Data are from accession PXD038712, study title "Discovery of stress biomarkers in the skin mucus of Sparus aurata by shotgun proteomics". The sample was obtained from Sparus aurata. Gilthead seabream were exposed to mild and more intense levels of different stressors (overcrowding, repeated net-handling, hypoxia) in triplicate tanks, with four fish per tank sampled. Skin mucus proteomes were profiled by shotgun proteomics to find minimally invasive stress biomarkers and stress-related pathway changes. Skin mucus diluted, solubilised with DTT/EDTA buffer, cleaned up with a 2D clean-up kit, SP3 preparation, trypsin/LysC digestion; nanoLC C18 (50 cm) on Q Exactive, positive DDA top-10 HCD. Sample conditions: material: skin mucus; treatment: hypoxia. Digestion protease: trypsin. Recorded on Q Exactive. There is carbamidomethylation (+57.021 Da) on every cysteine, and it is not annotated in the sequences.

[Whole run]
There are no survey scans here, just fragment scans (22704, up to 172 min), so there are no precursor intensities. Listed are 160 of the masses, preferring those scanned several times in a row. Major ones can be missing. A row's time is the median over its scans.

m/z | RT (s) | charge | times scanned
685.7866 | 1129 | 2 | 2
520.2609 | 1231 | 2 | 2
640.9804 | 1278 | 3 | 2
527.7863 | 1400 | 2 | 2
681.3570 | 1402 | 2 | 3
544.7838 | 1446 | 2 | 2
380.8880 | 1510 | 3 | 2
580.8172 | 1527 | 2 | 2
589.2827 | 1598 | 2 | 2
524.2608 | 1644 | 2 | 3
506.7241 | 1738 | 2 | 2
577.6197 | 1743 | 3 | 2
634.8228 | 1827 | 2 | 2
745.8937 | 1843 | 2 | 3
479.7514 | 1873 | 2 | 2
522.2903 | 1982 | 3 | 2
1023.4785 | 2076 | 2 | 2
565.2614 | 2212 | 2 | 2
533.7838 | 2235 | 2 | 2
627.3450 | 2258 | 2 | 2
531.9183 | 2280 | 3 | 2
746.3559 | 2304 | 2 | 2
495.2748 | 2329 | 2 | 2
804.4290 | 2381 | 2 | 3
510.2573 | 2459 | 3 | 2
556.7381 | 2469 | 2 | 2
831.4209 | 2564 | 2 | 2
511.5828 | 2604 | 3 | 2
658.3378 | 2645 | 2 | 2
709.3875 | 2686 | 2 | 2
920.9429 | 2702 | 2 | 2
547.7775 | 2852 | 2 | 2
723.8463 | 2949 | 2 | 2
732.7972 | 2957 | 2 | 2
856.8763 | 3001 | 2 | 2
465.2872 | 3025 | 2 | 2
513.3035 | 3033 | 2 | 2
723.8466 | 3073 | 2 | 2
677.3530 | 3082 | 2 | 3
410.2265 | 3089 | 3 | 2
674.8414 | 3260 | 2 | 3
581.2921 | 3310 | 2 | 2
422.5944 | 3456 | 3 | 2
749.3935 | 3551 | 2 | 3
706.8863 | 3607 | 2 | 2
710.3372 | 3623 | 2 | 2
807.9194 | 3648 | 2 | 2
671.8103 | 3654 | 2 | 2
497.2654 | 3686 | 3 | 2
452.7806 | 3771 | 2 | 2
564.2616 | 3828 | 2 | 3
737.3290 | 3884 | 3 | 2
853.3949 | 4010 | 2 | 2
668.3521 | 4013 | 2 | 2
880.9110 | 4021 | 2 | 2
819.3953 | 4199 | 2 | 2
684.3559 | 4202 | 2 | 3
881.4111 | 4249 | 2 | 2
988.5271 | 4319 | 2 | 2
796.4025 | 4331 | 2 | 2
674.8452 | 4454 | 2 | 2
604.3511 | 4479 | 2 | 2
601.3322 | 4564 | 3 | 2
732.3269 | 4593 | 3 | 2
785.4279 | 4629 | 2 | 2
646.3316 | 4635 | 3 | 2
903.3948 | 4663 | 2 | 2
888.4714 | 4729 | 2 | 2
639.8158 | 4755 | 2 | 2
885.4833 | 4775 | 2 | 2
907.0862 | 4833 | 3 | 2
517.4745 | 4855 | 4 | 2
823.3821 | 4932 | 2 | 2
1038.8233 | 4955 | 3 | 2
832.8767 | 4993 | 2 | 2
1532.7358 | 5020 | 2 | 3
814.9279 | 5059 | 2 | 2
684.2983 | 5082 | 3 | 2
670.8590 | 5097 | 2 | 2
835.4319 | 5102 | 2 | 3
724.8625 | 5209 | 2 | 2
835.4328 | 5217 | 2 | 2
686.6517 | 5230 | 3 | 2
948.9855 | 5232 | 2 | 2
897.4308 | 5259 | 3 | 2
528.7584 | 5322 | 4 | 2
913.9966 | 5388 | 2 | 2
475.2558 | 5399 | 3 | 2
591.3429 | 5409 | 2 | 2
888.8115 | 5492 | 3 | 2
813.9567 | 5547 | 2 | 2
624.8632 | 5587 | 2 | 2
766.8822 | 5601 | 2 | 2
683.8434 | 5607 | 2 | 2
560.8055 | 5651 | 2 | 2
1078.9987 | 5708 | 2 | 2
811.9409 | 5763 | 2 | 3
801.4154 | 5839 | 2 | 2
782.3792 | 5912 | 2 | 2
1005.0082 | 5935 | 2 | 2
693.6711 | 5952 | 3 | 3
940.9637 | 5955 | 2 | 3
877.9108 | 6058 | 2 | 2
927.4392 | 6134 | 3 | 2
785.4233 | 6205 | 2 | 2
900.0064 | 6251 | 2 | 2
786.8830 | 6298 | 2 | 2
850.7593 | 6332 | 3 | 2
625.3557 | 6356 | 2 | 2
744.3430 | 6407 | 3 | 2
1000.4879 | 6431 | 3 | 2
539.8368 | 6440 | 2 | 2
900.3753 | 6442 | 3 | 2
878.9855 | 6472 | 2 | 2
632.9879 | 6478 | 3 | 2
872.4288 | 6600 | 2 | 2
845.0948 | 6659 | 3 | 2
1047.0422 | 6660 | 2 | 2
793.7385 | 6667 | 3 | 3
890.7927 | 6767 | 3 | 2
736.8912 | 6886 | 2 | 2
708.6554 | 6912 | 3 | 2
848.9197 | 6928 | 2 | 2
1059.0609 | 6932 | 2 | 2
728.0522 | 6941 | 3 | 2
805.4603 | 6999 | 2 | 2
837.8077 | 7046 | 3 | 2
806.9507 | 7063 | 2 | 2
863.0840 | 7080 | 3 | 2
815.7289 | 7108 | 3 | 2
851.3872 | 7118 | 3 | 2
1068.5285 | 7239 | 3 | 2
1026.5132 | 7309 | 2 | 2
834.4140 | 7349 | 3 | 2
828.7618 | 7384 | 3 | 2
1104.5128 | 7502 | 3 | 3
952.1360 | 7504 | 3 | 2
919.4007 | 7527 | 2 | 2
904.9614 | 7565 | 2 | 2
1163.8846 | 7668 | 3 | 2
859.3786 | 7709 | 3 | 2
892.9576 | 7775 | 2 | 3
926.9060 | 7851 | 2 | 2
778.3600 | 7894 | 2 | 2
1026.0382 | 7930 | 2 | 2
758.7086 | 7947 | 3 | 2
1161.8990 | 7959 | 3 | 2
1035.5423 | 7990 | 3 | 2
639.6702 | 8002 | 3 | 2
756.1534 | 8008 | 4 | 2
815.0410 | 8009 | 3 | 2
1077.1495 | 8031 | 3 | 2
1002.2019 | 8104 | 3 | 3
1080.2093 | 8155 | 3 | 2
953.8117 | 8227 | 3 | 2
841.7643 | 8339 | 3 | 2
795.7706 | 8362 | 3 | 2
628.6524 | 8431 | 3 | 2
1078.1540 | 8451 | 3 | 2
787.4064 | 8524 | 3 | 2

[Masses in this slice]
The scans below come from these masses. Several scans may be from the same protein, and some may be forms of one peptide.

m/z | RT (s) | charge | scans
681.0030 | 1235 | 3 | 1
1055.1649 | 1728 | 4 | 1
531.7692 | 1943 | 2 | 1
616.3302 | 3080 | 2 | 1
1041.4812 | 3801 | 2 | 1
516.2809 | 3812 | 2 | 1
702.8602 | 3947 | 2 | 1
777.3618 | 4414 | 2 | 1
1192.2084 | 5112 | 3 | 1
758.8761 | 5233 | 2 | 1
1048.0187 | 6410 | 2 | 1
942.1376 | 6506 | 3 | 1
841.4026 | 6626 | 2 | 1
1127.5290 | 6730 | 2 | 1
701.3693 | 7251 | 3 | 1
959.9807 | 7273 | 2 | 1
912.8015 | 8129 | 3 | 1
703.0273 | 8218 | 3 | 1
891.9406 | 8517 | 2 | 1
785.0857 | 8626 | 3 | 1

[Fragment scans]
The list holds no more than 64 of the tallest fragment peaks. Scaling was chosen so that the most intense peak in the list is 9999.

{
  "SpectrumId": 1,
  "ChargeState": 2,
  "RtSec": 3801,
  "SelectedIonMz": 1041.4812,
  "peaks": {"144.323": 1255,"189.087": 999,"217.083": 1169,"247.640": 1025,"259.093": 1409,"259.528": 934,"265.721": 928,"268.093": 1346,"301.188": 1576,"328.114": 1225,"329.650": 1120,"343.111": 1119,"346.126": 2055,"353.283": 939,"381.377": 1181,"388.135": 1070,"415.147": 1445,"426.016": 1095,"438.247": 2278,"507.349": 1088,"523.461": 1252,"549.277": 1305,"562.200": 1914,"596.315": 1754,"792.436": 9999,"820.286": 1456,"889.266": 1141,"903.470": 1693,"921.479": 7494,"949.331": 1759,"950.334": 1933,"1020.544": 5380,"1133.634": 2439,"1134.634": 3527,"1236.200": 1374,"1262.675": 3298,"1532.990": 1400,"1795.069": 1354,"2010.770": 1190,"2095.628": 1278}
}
Labelled peaks:
301.19  y3
438.25  y4
596.32  y6
792.44  y8
921.48  y9
1020.54  y10
1133.63  y11
1262.68  y12
217.08  b2
562.20  b5
820.29  b7
949.33  b8
903.47  y9-H2O
415.15  b4-H2O
189.09  a2
259.09  int(EE)
328.11  int(SEE-H2O)
346.13  int(SEE)
388.14  int(EEE)
549.28  int(PVSAHG)
950.33  b8 isotope
Sequence: DTSEEEEELVEPVSAHGPK [very likely]
Source protein: 26S proteasome non-ATPase regulatory subunit 1 (PSMD1, A0A671Z486)

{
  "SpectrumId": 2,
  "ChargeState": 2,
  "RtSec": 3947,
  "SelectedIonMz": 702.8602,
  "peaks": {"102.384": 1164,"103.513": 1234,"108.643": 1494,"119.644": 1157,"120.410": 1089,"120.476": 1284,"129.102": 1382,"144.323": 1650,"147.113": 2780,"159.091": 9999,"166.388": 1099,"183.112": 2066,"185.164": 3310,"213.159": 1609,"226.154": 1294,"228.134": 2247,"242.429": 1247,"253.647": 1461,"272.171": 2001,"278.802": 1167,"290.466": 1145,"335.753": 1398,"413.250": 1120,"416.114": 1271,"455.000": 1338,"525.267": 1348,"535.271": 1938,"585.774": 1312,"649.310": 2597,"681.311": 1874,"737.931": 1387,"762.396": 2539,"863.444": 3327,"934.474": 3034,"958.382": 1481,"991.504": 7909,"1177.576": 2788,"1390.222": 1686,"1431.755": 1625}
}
Labelled peaks:
147.11  y1
535.27  y5
649.31  y6
762.40  y7
863.44  y8
934.47  y9
991.50  y10
1177.58  y11
228.13  b3
129.10  y1-H2O
159.09  imm(W)
Sequence: GAVWGATLNTDATK [near certain]
Source protein: Serine-threonine kinase receptor-associated protein (STRAP, A0A671V5K3)

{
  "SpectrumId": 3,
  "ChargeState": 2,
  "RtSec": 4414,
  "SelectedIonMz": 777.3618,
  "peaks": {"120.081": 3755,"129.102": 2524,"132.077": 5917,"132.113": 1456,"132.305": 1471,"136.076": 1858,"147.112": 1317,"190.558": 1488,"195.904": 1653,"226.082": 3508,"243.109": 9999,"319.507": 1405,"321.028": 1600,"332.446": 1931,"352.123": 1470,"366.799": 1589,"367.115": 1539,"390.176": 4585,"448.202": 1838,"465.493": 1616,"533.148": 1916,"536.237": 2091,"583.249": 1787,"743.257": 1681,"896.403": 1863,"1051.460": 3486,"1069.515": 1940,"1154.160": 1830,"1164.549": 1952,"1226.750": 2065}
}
Labelled peaks:
147.11  y1
536.24  y4
1051.46  y9
1164.55  y10
243.11  b2
390.18  b3
129.10  y1-H2O
226.08  b2-NH3
120.08  imm(F)
Sequence: NQFLEAESVEMEK [very likely]
Source protein: Myosin tail domain-containing protein (LOC115593208, A0A671VLB5)

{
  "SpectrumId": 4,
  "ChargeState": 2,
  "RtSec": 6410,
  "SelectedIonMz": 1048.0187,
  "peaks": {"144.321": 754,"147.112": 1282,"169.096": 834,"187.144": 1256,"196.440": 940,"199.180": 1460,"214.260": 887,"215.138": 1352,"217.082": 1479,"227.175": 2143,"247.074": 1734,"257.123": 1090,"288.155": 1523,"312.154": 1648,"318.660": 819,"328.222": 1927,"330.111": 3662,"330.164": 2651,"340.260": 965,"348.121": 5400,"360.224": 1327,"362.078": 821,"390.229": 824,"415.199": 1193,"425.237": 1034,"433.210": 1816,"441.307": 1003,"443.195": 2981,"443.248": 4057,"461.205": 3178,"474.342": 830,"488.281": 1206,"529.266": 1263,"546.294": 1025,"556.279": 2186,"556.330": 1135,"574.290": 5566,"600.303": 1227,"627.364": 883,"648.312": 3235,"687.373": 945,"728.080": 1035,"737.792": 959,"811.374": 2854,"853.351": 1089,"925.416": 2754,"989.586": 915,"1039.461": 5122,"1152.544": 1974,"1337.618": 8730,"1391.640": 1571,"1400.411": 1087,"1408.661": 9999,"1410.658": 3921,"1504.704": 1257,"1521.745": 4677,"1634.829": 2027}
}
Labelled peaks:
147.11  y1
360.22  y3
488.28  y4
648.31  y5
811.37  y6
925.42  y7
1039.46  y8
1152.54  y9
1337.62  y11
1408.66  y12
1521.75  y13
1634.83  y14
247.07  b2
348.12  b3
461.21  b4
574.29  b5
687.37  b6
1391.64  y12-NH3
330.11  b3-H2O
443.20  b4-H2O
556.28  b5-H2O
433.21  a4
546.29  a5
187.14  int(TL-CO)
199.18  int(LL-CO)
215.14  int(TL)
217.08  int(DT)
227.18  int(LL)
257.12  int(AGQ)
312.15  int(DTL-H2O)
328.22  int(TLL)
330.16  int(DTL)
340.26  int(LLI)
441.31  int(TLLI)
443.25  int(DTLL)
Sequence: MDTLLIAGQINNYCQNVK [near certain]
Source protein: Eukaryotic translation initiation factor 3 subunit H (EIF3H, A0A671X900)

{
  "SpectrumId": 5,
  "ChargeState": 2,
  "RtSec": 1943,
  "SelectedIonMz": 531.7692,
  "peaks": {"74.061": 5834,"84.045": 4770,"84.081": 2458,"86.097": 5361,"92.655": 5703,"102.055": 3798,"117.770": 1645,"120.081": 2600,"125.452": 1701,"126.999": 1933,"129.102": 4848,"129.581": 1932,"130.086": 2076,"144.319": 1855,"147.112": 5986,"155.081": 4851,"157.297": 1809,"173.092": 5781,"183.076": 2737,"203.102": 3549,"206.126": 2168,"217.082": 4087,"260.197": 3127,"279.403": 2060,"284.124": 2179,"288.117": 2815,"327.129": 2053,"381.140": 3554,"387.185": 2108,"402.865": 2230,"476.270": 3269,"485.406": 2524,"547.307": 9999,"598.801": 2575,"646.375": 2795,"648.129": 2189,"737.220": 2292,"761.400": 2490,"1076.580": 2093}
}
Labelled peaks:
147.11  y1
260.20  y2
547.31  y5
173.09  b2
288.12  b3
387.19  b4
129.10  y1-H2O
130.09  y1-NH3
155.08  b2-H2O
74.06  a1
84.05  imm(E-H2O)
84.08  imm(K-NH3)
86.10  imm(L/I)
102.06  imm(E)
Sequence: TADVETDAIK [very likely]
Source protein: Pleckstrin homology domain containing, family M (with RUN domain) member 1 (PLEKHM1, A0A671Y1J0)

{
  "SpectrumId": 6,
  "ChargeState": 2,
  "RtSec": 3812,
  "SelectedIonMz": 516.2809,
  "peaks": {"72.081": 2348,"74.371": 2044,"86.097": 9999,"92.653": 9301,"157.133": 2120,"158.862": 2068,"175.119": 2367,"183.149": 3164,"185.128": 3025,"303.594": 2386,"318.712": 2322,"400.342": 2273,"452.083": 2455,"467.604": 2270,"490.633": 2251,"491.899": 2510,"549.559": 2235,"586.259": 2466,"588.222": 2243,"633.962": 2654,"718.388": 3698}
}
Labelled peaks: no ion series assigned
Sequence: no confident match

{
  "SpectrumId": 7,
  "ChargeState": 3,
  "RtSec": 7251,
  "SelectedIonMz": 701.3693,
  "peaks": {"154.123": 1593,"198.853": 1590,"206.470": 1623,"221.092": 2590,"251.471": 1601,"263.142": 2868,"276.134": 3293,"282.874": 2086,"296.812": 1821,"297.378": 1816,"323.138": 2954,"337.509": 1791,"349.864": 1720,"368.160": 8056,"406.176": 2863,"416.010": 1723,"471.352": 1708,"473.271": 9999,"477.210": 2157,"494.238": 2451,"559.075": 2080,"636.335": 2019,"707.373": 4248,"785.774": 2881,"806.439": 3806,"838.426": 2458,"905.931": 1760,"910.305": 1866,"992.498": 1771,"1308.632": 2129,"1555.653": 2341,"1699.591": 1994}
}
Labelled peaks:
473.27  y4
636.34  y5
707.37  y6
806.44  y7
838.43  b9
Sequence: APEIGGEALGRMLVAYPQTK selected as M+1 [very likely]
Source protein: Alpha-1 globin (LOC115576217, Q19LH3)

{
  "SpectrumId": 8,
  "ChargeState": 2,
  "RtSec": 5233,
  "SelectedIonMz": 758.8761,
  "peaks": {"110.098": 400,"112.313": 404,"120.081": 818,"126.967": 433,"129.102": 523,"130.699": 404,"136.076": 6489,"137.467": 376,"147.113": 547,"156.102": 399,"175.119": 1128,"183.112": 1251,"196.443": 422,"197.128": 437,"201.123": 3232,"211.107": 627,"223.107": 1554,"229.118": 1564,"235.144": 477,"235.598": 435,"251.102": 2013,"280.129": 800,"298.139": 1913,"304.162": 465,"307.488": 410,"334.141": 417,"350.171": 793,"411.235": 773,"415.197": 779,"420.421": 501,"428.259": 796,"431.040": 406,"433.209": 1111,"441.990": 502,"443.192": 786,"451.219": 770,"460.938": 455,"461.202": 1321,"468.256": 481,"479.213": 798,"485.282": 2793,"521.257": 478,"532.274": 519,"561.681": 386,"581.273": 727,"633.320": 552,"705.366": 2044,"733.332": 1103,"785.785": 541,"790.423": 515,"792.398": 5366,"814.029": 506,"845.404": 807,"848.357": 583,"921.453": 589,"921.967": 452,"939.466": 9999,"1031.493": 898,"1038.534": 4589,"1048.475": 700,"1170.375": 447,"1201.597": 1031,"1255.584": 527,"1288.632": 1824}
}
Labelled peaks:
175.12  y1
428.26  y4
485.28  y5
705.37  y7
792.40  y8
939.47  y9
1038.53  y10
1201.60  y11
1288.63  y12
229.12  b2
479.21  b4
411.24  y4-NH3
468.26  y5-NH3
921.45  y9-H2O
211.11  b2-H2O
298.14  b3-H2O
461.20  b4-H2O
201.12  a2
451.22  a4
223.11  int(SY-CO)
251.10  int(SY)
350.17  int(VSY)
120.08  imm(F)
136.08  imm(Y)
Sequence: EVSYVFSGYGPGVR [near certain]
Source protein: P1, F-box associated domain containing (nccrp1, A0A671WR23)

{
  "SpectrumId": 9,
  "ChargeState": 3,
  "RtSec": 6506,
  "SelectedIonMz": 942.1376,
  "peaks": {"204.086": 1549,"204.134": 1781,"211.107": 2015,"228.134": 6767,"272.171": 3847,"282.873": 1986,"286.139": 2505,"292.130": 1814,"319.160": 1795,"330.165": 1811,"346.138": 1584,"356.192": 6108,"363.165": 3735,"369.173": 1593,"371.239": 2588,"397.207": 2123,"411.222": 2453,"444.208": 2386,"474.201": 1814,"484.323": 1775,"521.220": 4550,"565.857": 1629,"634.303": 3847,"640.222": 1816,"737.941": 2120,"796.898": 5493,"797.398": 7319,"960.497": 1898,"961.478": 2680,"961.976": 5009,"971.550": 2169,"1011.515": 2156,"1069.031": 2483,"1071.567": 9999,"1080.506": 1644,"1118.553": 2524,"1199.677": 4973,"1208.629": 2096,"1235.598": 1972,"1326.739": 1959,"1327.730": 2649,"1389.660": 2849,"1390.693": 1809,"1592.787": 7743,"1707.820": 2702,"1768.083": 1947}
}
Labelled peaks:
204.13  y2
319.16  y3
521.22  y5
634.30  y6
1071.57  y10
1208.63  y11
1592.79  y15
796.90  y15^2+
1707.82  y16
961.48  y18^2+
228.13  b2
356.19  b3
211.11  b2-NH3
286.14  int(AVD)
292.13  int(QY)
330.17  int(TLD)
363.17  int(QYA)
797.40  y15^2+ isotope
961.98  y18^2+ isotope
Sequence: VQQYAVDVTLDPDTAHPNLILSDDGK [very likely]
Source protein: a variant or close relative of E3 ubiquitin-protein ligase TRIM39-like (LOC115586077, A0A671UEK1)

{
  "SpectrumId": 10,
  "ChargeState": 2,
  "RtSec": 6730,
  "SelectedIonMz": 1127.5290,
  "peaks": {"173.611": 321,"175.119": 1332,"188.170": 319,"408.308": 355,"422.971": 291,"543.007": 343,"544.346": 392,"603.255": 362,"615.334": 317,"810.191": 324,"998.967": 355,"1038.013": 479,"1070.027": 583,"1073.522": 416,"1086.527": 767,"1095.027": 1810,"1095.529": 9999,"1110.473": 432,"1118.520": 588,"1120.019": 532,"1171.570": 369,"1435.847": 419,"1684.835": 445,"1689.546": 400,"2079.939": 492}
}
Labelled peaks: no ion series assigned
Sequence: unidentified

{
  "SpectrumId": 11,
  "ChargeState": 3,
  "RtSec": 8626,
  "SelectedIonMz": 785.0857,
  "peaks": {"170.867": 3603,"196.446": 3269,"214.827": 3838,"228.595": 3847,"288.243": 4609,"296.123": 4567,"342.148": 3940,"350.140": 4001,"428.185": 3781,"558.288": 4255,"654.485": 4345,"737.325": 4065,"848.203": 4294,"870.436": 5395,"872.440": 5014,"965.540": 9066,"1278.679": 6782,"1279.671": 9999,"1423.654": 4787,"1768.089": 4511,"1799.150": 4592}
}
Labelled peaks: no ion series assigned
Sequence: no confident match

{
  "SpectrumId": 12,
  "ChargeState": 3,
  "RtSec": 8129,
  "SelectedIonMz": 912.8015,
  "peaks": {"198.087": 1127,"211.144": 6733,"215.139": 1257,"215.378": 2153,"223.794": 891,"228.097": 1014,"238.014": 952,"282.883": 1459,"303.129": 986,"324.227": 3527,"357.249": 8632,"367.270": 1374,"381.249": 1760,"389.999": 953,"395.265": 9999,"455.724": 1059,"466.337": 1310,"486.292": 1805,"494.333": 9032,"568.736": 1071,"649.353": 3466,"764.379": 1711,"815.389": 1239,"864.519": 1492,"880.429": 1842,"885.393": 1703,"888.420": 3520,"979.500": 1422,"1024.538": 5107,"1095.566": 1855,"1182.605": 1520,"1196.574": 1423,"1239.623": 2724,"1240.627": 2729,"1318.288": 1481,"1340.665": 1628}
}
Labelled peaks:
357.25  y3
486.29  y4
649.35  y5
764.38  y6
1024.54  y8
1095.57  y9
1182.61  y10
1239.62  y11
1340.67  y12
211.14  b2
324.23  b3
395.27  b4
494.33  b5
864.52  b9
367.27  a4
466.34  a5
303.13  int(GTGS)
381.25  int(IAVP)
1240.63  y11 isotope
Sequence: PLIAVPTTAGTGSETTGSAIFDYEPLK [near certain]
Source protein: Hydroxyacid-oxoacid transhydrogenase, mitochondrial (ADHFE1, A0A671TVC4)

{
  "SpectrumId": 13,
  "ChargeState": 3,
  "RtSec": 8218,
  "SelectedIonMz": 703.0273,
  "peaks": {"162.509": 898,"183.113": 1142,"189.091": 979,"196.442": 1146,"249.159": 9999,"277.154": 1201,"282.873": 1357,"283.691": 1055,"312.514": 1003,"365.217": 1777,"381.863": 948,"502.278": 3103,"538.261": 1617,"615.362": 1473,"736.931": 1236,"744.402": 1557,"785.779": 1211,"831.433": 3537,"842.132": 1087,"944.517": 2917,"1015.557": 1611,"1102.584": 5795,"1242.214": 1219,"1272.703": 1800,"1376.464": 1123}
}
Labelled peaks:
365.22  y3
183.11  y3^2+
502.28  y4
615.36  y5
744.40  y6
831.43  y7
944.52  y8
1015.56  y9
1102.58  y10
1272.70  y12
277.15  b2
249.16  a2
Sequence: YIDDLTNGLSALSELHAFK [near certain]
Source protein: Alpha-1 globin (LOC115576217, Q19LH3)

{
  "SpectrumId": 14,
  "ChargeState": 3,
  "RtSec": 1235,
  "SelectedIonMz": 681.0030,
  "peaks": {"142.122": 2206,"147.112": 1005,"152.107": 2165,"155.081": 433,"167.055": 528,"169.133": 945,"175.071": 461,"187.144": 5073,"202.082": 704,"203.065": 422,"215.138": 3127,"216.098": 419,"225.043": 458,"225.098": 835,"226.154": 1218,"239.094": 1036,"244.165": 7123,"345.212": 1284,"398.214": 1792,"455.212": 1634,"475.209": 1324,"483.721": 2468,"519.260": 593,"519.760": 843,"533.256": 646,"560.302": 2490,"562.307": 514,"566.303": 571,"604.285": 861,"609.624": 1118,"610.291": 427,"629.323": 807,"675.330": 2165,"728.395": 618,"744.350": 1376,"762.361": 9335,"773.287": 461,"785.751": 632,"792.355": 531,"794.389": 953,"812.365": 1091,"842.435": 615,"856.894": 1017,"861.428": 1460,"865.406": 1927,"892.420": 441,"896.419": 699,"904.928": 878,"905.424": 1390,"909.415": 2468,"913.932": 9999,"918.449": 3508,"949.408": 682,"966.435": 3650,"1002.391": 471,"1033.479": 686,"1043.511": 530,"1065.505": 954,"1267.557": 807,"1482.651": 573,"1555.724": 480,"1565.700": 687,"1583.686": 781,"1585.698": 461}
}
Labelled peaks:
147.11  y1
244.17  y2
345.21  y3
560.30  y5
675.33  y6
762.36  y7
861.43  y8
918.45  y9
1033.48  y10
865.41  y17^2+
913.93  y18^2+
609.62  y18^3+
215.14  b2
226.15  y2-H2O
744.35  y7-H2O
856.89  y17-NH3^2+
904.93  y18-H2O^2+
905.42  y18-NH3^2+
187.14  a2
155.08  int(PG)
175.07  int(SD-CO)
203.07  int(SD)
216.10  int(SQ)
398.21  int(PGSR)
566.30  int(PGSRPA)
Sequence: LTPGSRPANNDGVSDSQTPK [near certain]
Source protein: Poly [ADP-ribose] polymerase (LOC115581324, A0A671UDR1)

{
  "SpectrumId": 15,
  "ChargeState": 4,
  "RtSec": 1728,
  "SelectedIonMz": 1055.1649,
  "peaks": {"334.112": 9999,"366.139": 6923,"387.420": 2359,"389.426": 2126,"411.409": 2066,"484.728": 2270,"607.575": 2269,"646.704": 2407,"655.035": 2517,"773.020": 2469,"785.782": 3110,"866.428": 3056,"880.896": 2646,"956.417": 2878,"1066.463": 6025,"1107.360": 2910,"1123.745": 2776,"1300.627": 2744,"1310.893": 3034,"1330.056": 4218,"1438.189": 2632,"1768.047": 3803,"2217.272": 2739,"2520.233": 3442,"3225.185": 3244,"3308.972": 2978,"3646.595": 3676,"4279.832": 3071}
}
Labelled peaks: no ion series assigned
Sequence: none found

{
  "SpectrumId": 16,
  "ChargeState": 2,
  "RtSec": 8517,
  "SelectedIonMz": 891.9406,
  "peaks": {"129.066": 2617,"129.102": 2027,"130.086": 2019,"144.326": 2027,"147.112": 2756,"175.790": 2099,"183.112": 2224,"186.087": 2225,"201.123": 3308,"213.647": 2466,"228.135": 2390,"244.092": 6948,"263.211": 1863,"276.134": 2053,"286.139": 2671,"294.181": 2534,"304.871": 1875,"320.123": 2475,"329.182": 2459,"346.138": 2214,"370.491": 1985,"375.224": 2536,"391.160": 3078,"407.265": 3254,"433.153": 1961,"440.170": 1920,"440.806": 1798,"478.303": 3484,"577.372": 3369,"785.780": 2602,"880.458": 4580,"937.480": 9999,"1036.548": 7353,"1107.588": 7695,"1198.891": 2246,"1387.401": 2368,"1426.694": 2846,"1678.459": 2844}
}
Labelled peaks:
147.11  y1
294.18  y2
407.27  y3
478.30  y4
577.37  y5
880.46  y8
937.48  y9
1036.55  y10
1107.59  y11
1426.69  y14
129.07  b2
244.09  b3
129.10  y1-H2O
130.09  y1-NH3
228.14  int(AVG)
286.14  int(DIG)
320.12  int(GDF)
391.16  int(GDFA)
Sequence: GADIGDFAVGGMDVALFK [near certain]
Source protein: UDP-glucose ceramide glucosyltransferase-like 1 (UGGT1, A0A671YMB6)

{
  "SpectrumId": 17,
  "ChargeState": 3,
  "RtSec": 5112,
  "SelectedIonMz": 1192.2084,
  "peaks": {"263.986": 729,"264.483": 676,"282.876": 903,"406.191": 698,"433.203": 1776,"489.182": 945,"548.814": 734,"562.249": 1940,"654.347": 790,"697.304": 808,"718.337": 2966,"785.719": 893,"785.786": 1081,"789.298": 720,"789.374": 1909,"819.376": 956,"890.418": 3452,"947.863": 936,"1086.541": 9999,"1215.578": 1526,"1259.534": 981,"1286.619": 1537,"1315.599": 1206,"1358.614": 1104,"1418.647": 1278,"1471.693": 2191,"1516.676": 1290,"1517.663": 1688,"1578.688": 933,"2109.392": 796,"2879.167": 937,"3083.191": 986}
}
Labelled peaks:
433.20  y5
562.25  y6
718.34  y8
789.37  y9
890.42  y10
1086.54  y12
1215.58  y13
1286.62  y14
1516.68  y16
1315.60  y26^2+
1259.53  b12
1358.61  b13
1471.69  b14
489.18  int(TEEE)
Sequence: GVSEEEEANKGEVITEEEVDDAEPVTAGVEGGDGK [very likely]
Source protein: Trichohyalin-like (LOC115580185, A0A671TIU8)

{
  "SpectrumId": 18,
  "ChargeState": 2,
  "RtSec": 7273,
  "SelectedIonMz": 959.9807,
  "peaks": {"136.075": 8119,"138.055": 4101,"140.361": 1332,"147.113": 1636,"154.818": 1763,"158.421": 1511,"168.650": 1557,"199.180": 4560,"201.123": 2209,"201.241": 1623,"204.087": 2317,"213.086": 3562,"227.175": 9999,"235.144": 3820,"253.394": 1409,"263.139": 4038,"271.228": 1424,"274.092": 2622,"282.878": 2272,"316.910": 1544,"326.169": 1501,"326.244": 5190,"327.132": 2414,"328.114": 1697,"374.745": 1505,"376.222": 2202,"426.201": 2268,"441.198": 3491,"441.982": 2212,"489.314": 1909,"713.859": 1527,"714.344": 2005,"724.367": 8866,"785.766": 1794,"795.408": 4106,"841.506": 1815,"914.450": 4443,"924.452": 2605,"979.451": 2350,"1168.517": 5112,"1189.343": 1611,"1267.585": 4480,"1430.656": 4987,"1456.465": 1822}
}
Labelled peaks:
147.11  y1
724.37  y6
795.41  y7
924.45  y8
1168.52  y10
1267.59  y11
1430.66  y12
227.18  b2
326.24  b3
489.31  b4
199.18  a2
235.14  int(VY-CO)
263.14  int(VY)
327.13  int(YY)
376.22  int(LVY)
426.20  int(VYY)
136.08  imm(Y)
Sequence: ILVYYVDEEAPTFTMK [near certain]
Source protein: Epithelial cell adhesion molecule (EPCAM, A0A671V6T6)

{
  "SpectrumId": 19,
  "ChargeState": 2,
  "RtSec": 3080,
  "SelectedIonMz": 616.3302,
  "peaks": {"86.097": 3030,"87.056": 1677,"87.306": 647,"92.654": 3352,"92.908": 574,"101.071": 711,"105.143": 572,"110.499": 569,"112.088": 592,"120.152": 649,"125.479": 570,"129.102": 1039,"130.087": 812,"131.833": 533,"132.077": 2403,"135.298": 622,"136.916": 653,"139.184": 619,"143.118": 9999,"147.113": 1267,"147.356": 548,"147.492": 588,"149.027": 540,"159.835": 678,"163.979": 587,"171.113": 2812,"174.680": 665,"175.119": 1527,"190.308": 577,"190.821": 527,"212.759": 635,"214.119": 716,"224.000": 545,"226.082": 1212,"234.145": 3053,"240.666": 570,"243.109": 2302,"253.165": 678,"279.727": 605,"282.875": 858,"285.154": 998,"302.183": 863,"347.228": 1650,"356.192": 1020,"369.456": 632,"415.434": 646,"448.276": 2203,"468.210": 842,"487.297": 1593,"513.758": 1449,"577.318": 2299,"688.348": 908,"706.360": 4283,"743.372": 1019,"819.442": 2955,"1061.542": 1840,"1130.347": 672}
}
Labelled peaks:
147.11  y1
234.15  y2
347.23  y3
448.28  y4
577.32  y5
706.36  y6
819.44  y7
1061.54  y9
171.11  b2
285.15  b3
129.10  y1-H2O
130.09  y1-NH3
688.35  y6-H2O
143.12  a2
214.12  int(VN)
243.11  int(NQ)
356.19  int(NQL)
86.10  imm(L/I)
87.06  imm(N)
101.07  imm(Q)
Sequence: AVNQLEETLSK [toss-up]; alternatively AVNQLEETISK [toss-up]
Leucine and isoleucine cannot be told apart here.
Source protein: E3 ubiquitin-protein ligase TRIM39-like (LOC115586077, A0A671UEK1)

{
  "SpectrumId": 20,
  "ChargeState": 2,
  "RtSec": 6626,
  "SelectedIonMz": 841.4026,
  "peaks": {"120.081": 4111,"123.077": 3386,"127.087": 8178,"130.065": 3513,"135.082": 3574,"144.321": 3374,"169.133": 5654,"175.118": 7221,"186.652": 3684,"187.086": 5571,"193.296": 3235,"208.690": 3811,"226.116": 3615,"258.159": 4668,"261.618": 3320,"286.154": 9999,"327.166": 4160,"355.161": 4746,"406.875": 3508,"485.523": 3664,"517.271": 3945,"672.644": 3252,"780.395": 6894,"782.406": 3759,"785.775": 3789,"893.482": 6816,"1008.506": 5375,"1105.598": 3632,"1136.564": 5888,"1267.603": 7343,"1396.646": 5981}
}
Labelled peaks:
175.12  y1
780.40  y7
893.48  y8
1008.51  y9
1136.56  y10
1267.60  y11
1396.65  y12
286.15  b2
258.16  a2
120.08  imm(F)
Sequence: VWEMQDLSFQTAAR [near certain]
Source protein: UDP-glucose ceramide glucosyltransferase-like 1 (UGGT1, A0A671YMB6)

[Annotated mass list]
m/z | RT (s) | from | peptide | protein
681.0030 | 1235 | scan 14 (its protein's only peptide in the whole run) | LTPGSRPANNDGVSDSQTPK | Poly [ADP-ribose] polymerase (A0A671UDR1) (rests on one peptide)
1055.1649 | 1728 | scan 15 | unknown | -
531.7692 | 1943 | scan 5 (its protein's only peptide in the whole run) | TADVETDAIK | PLEKHM1 (rests on one peptide)
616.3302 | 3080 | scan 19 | AVNQLEETLSK (I or L uncertain) | E3 ubiquitin-protein ligase TRIM39-like (A0A671UEK1)
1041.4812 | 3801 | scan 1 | DTSEEEEELVEPVSAHGPK | PSMD1
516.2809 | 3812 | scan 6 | unknown | -
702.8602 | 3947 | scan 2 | GAVWGATLNTDATK | STRAP
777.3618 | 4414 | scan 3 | NQFLEAESVEMEK | Myosin tail domain-containing protein (A0A671VLB5)
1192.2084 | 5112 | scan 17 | GVSEEEEANKGEVITEEEVDDAEPVTAGVEGGDGK | Trichohyalin-like (A0A671TIU8)
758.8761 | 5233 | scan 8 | EVSYVFSGYGPGVR | nccrp1
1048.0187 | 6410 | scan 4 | MDTLLIAGQINNYCQNVK | EIF3H
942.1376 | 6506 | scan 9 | VQQYAVDVTLDPDTAHPNLILSDDGK | a variant or close relative of E3 ubiquitin-protein ligase TRIM39-like (A0A671UEK1)
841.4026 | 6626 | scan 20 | VWEMQDLSFQTAAR | UGGT1
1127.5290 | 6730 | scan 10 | unknown | -
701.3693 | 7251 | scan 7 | APEIGGEALGRMLVAYPQTK selected as M+1 | Alpha-1 globin (Q19LH3)
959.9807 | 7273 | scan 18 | ILVYYVDEEAPTFTMK | EPCAM
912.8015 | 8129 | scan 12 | PLIAVPTTAGTGSETTGSAIFDYEPLK | ADHFE1
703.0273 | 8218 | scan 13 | YIDDLTNGLSALSELHAFK | Alpha-1 globin (Q19LH3)
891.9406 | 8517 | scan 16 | GADIGDFAVGGMDVALFK | UGGT1
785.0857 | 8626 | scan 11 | unknown | -

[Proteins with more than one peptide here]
- Scans 7 and 13: 2 peptides of Alpha-1 globin (LOC115576217, Q19LH3). These scans cover residues 22-41 and 75-93 of its 144 residues.
- Scans 9 and 19: 2 peptides of E3 ubiquitin-protein ligase TRIM39-like (LOC115586077, A0A671UEK1) or of its close relatives.
- Scans 16 and 20: 2 peptides of UDP-glucose ceramide glucosyltransferase-like 1 (UGGT1, A0A671YMB6). These scans cover residues 311-324 and 836-853 of its 1539 residues.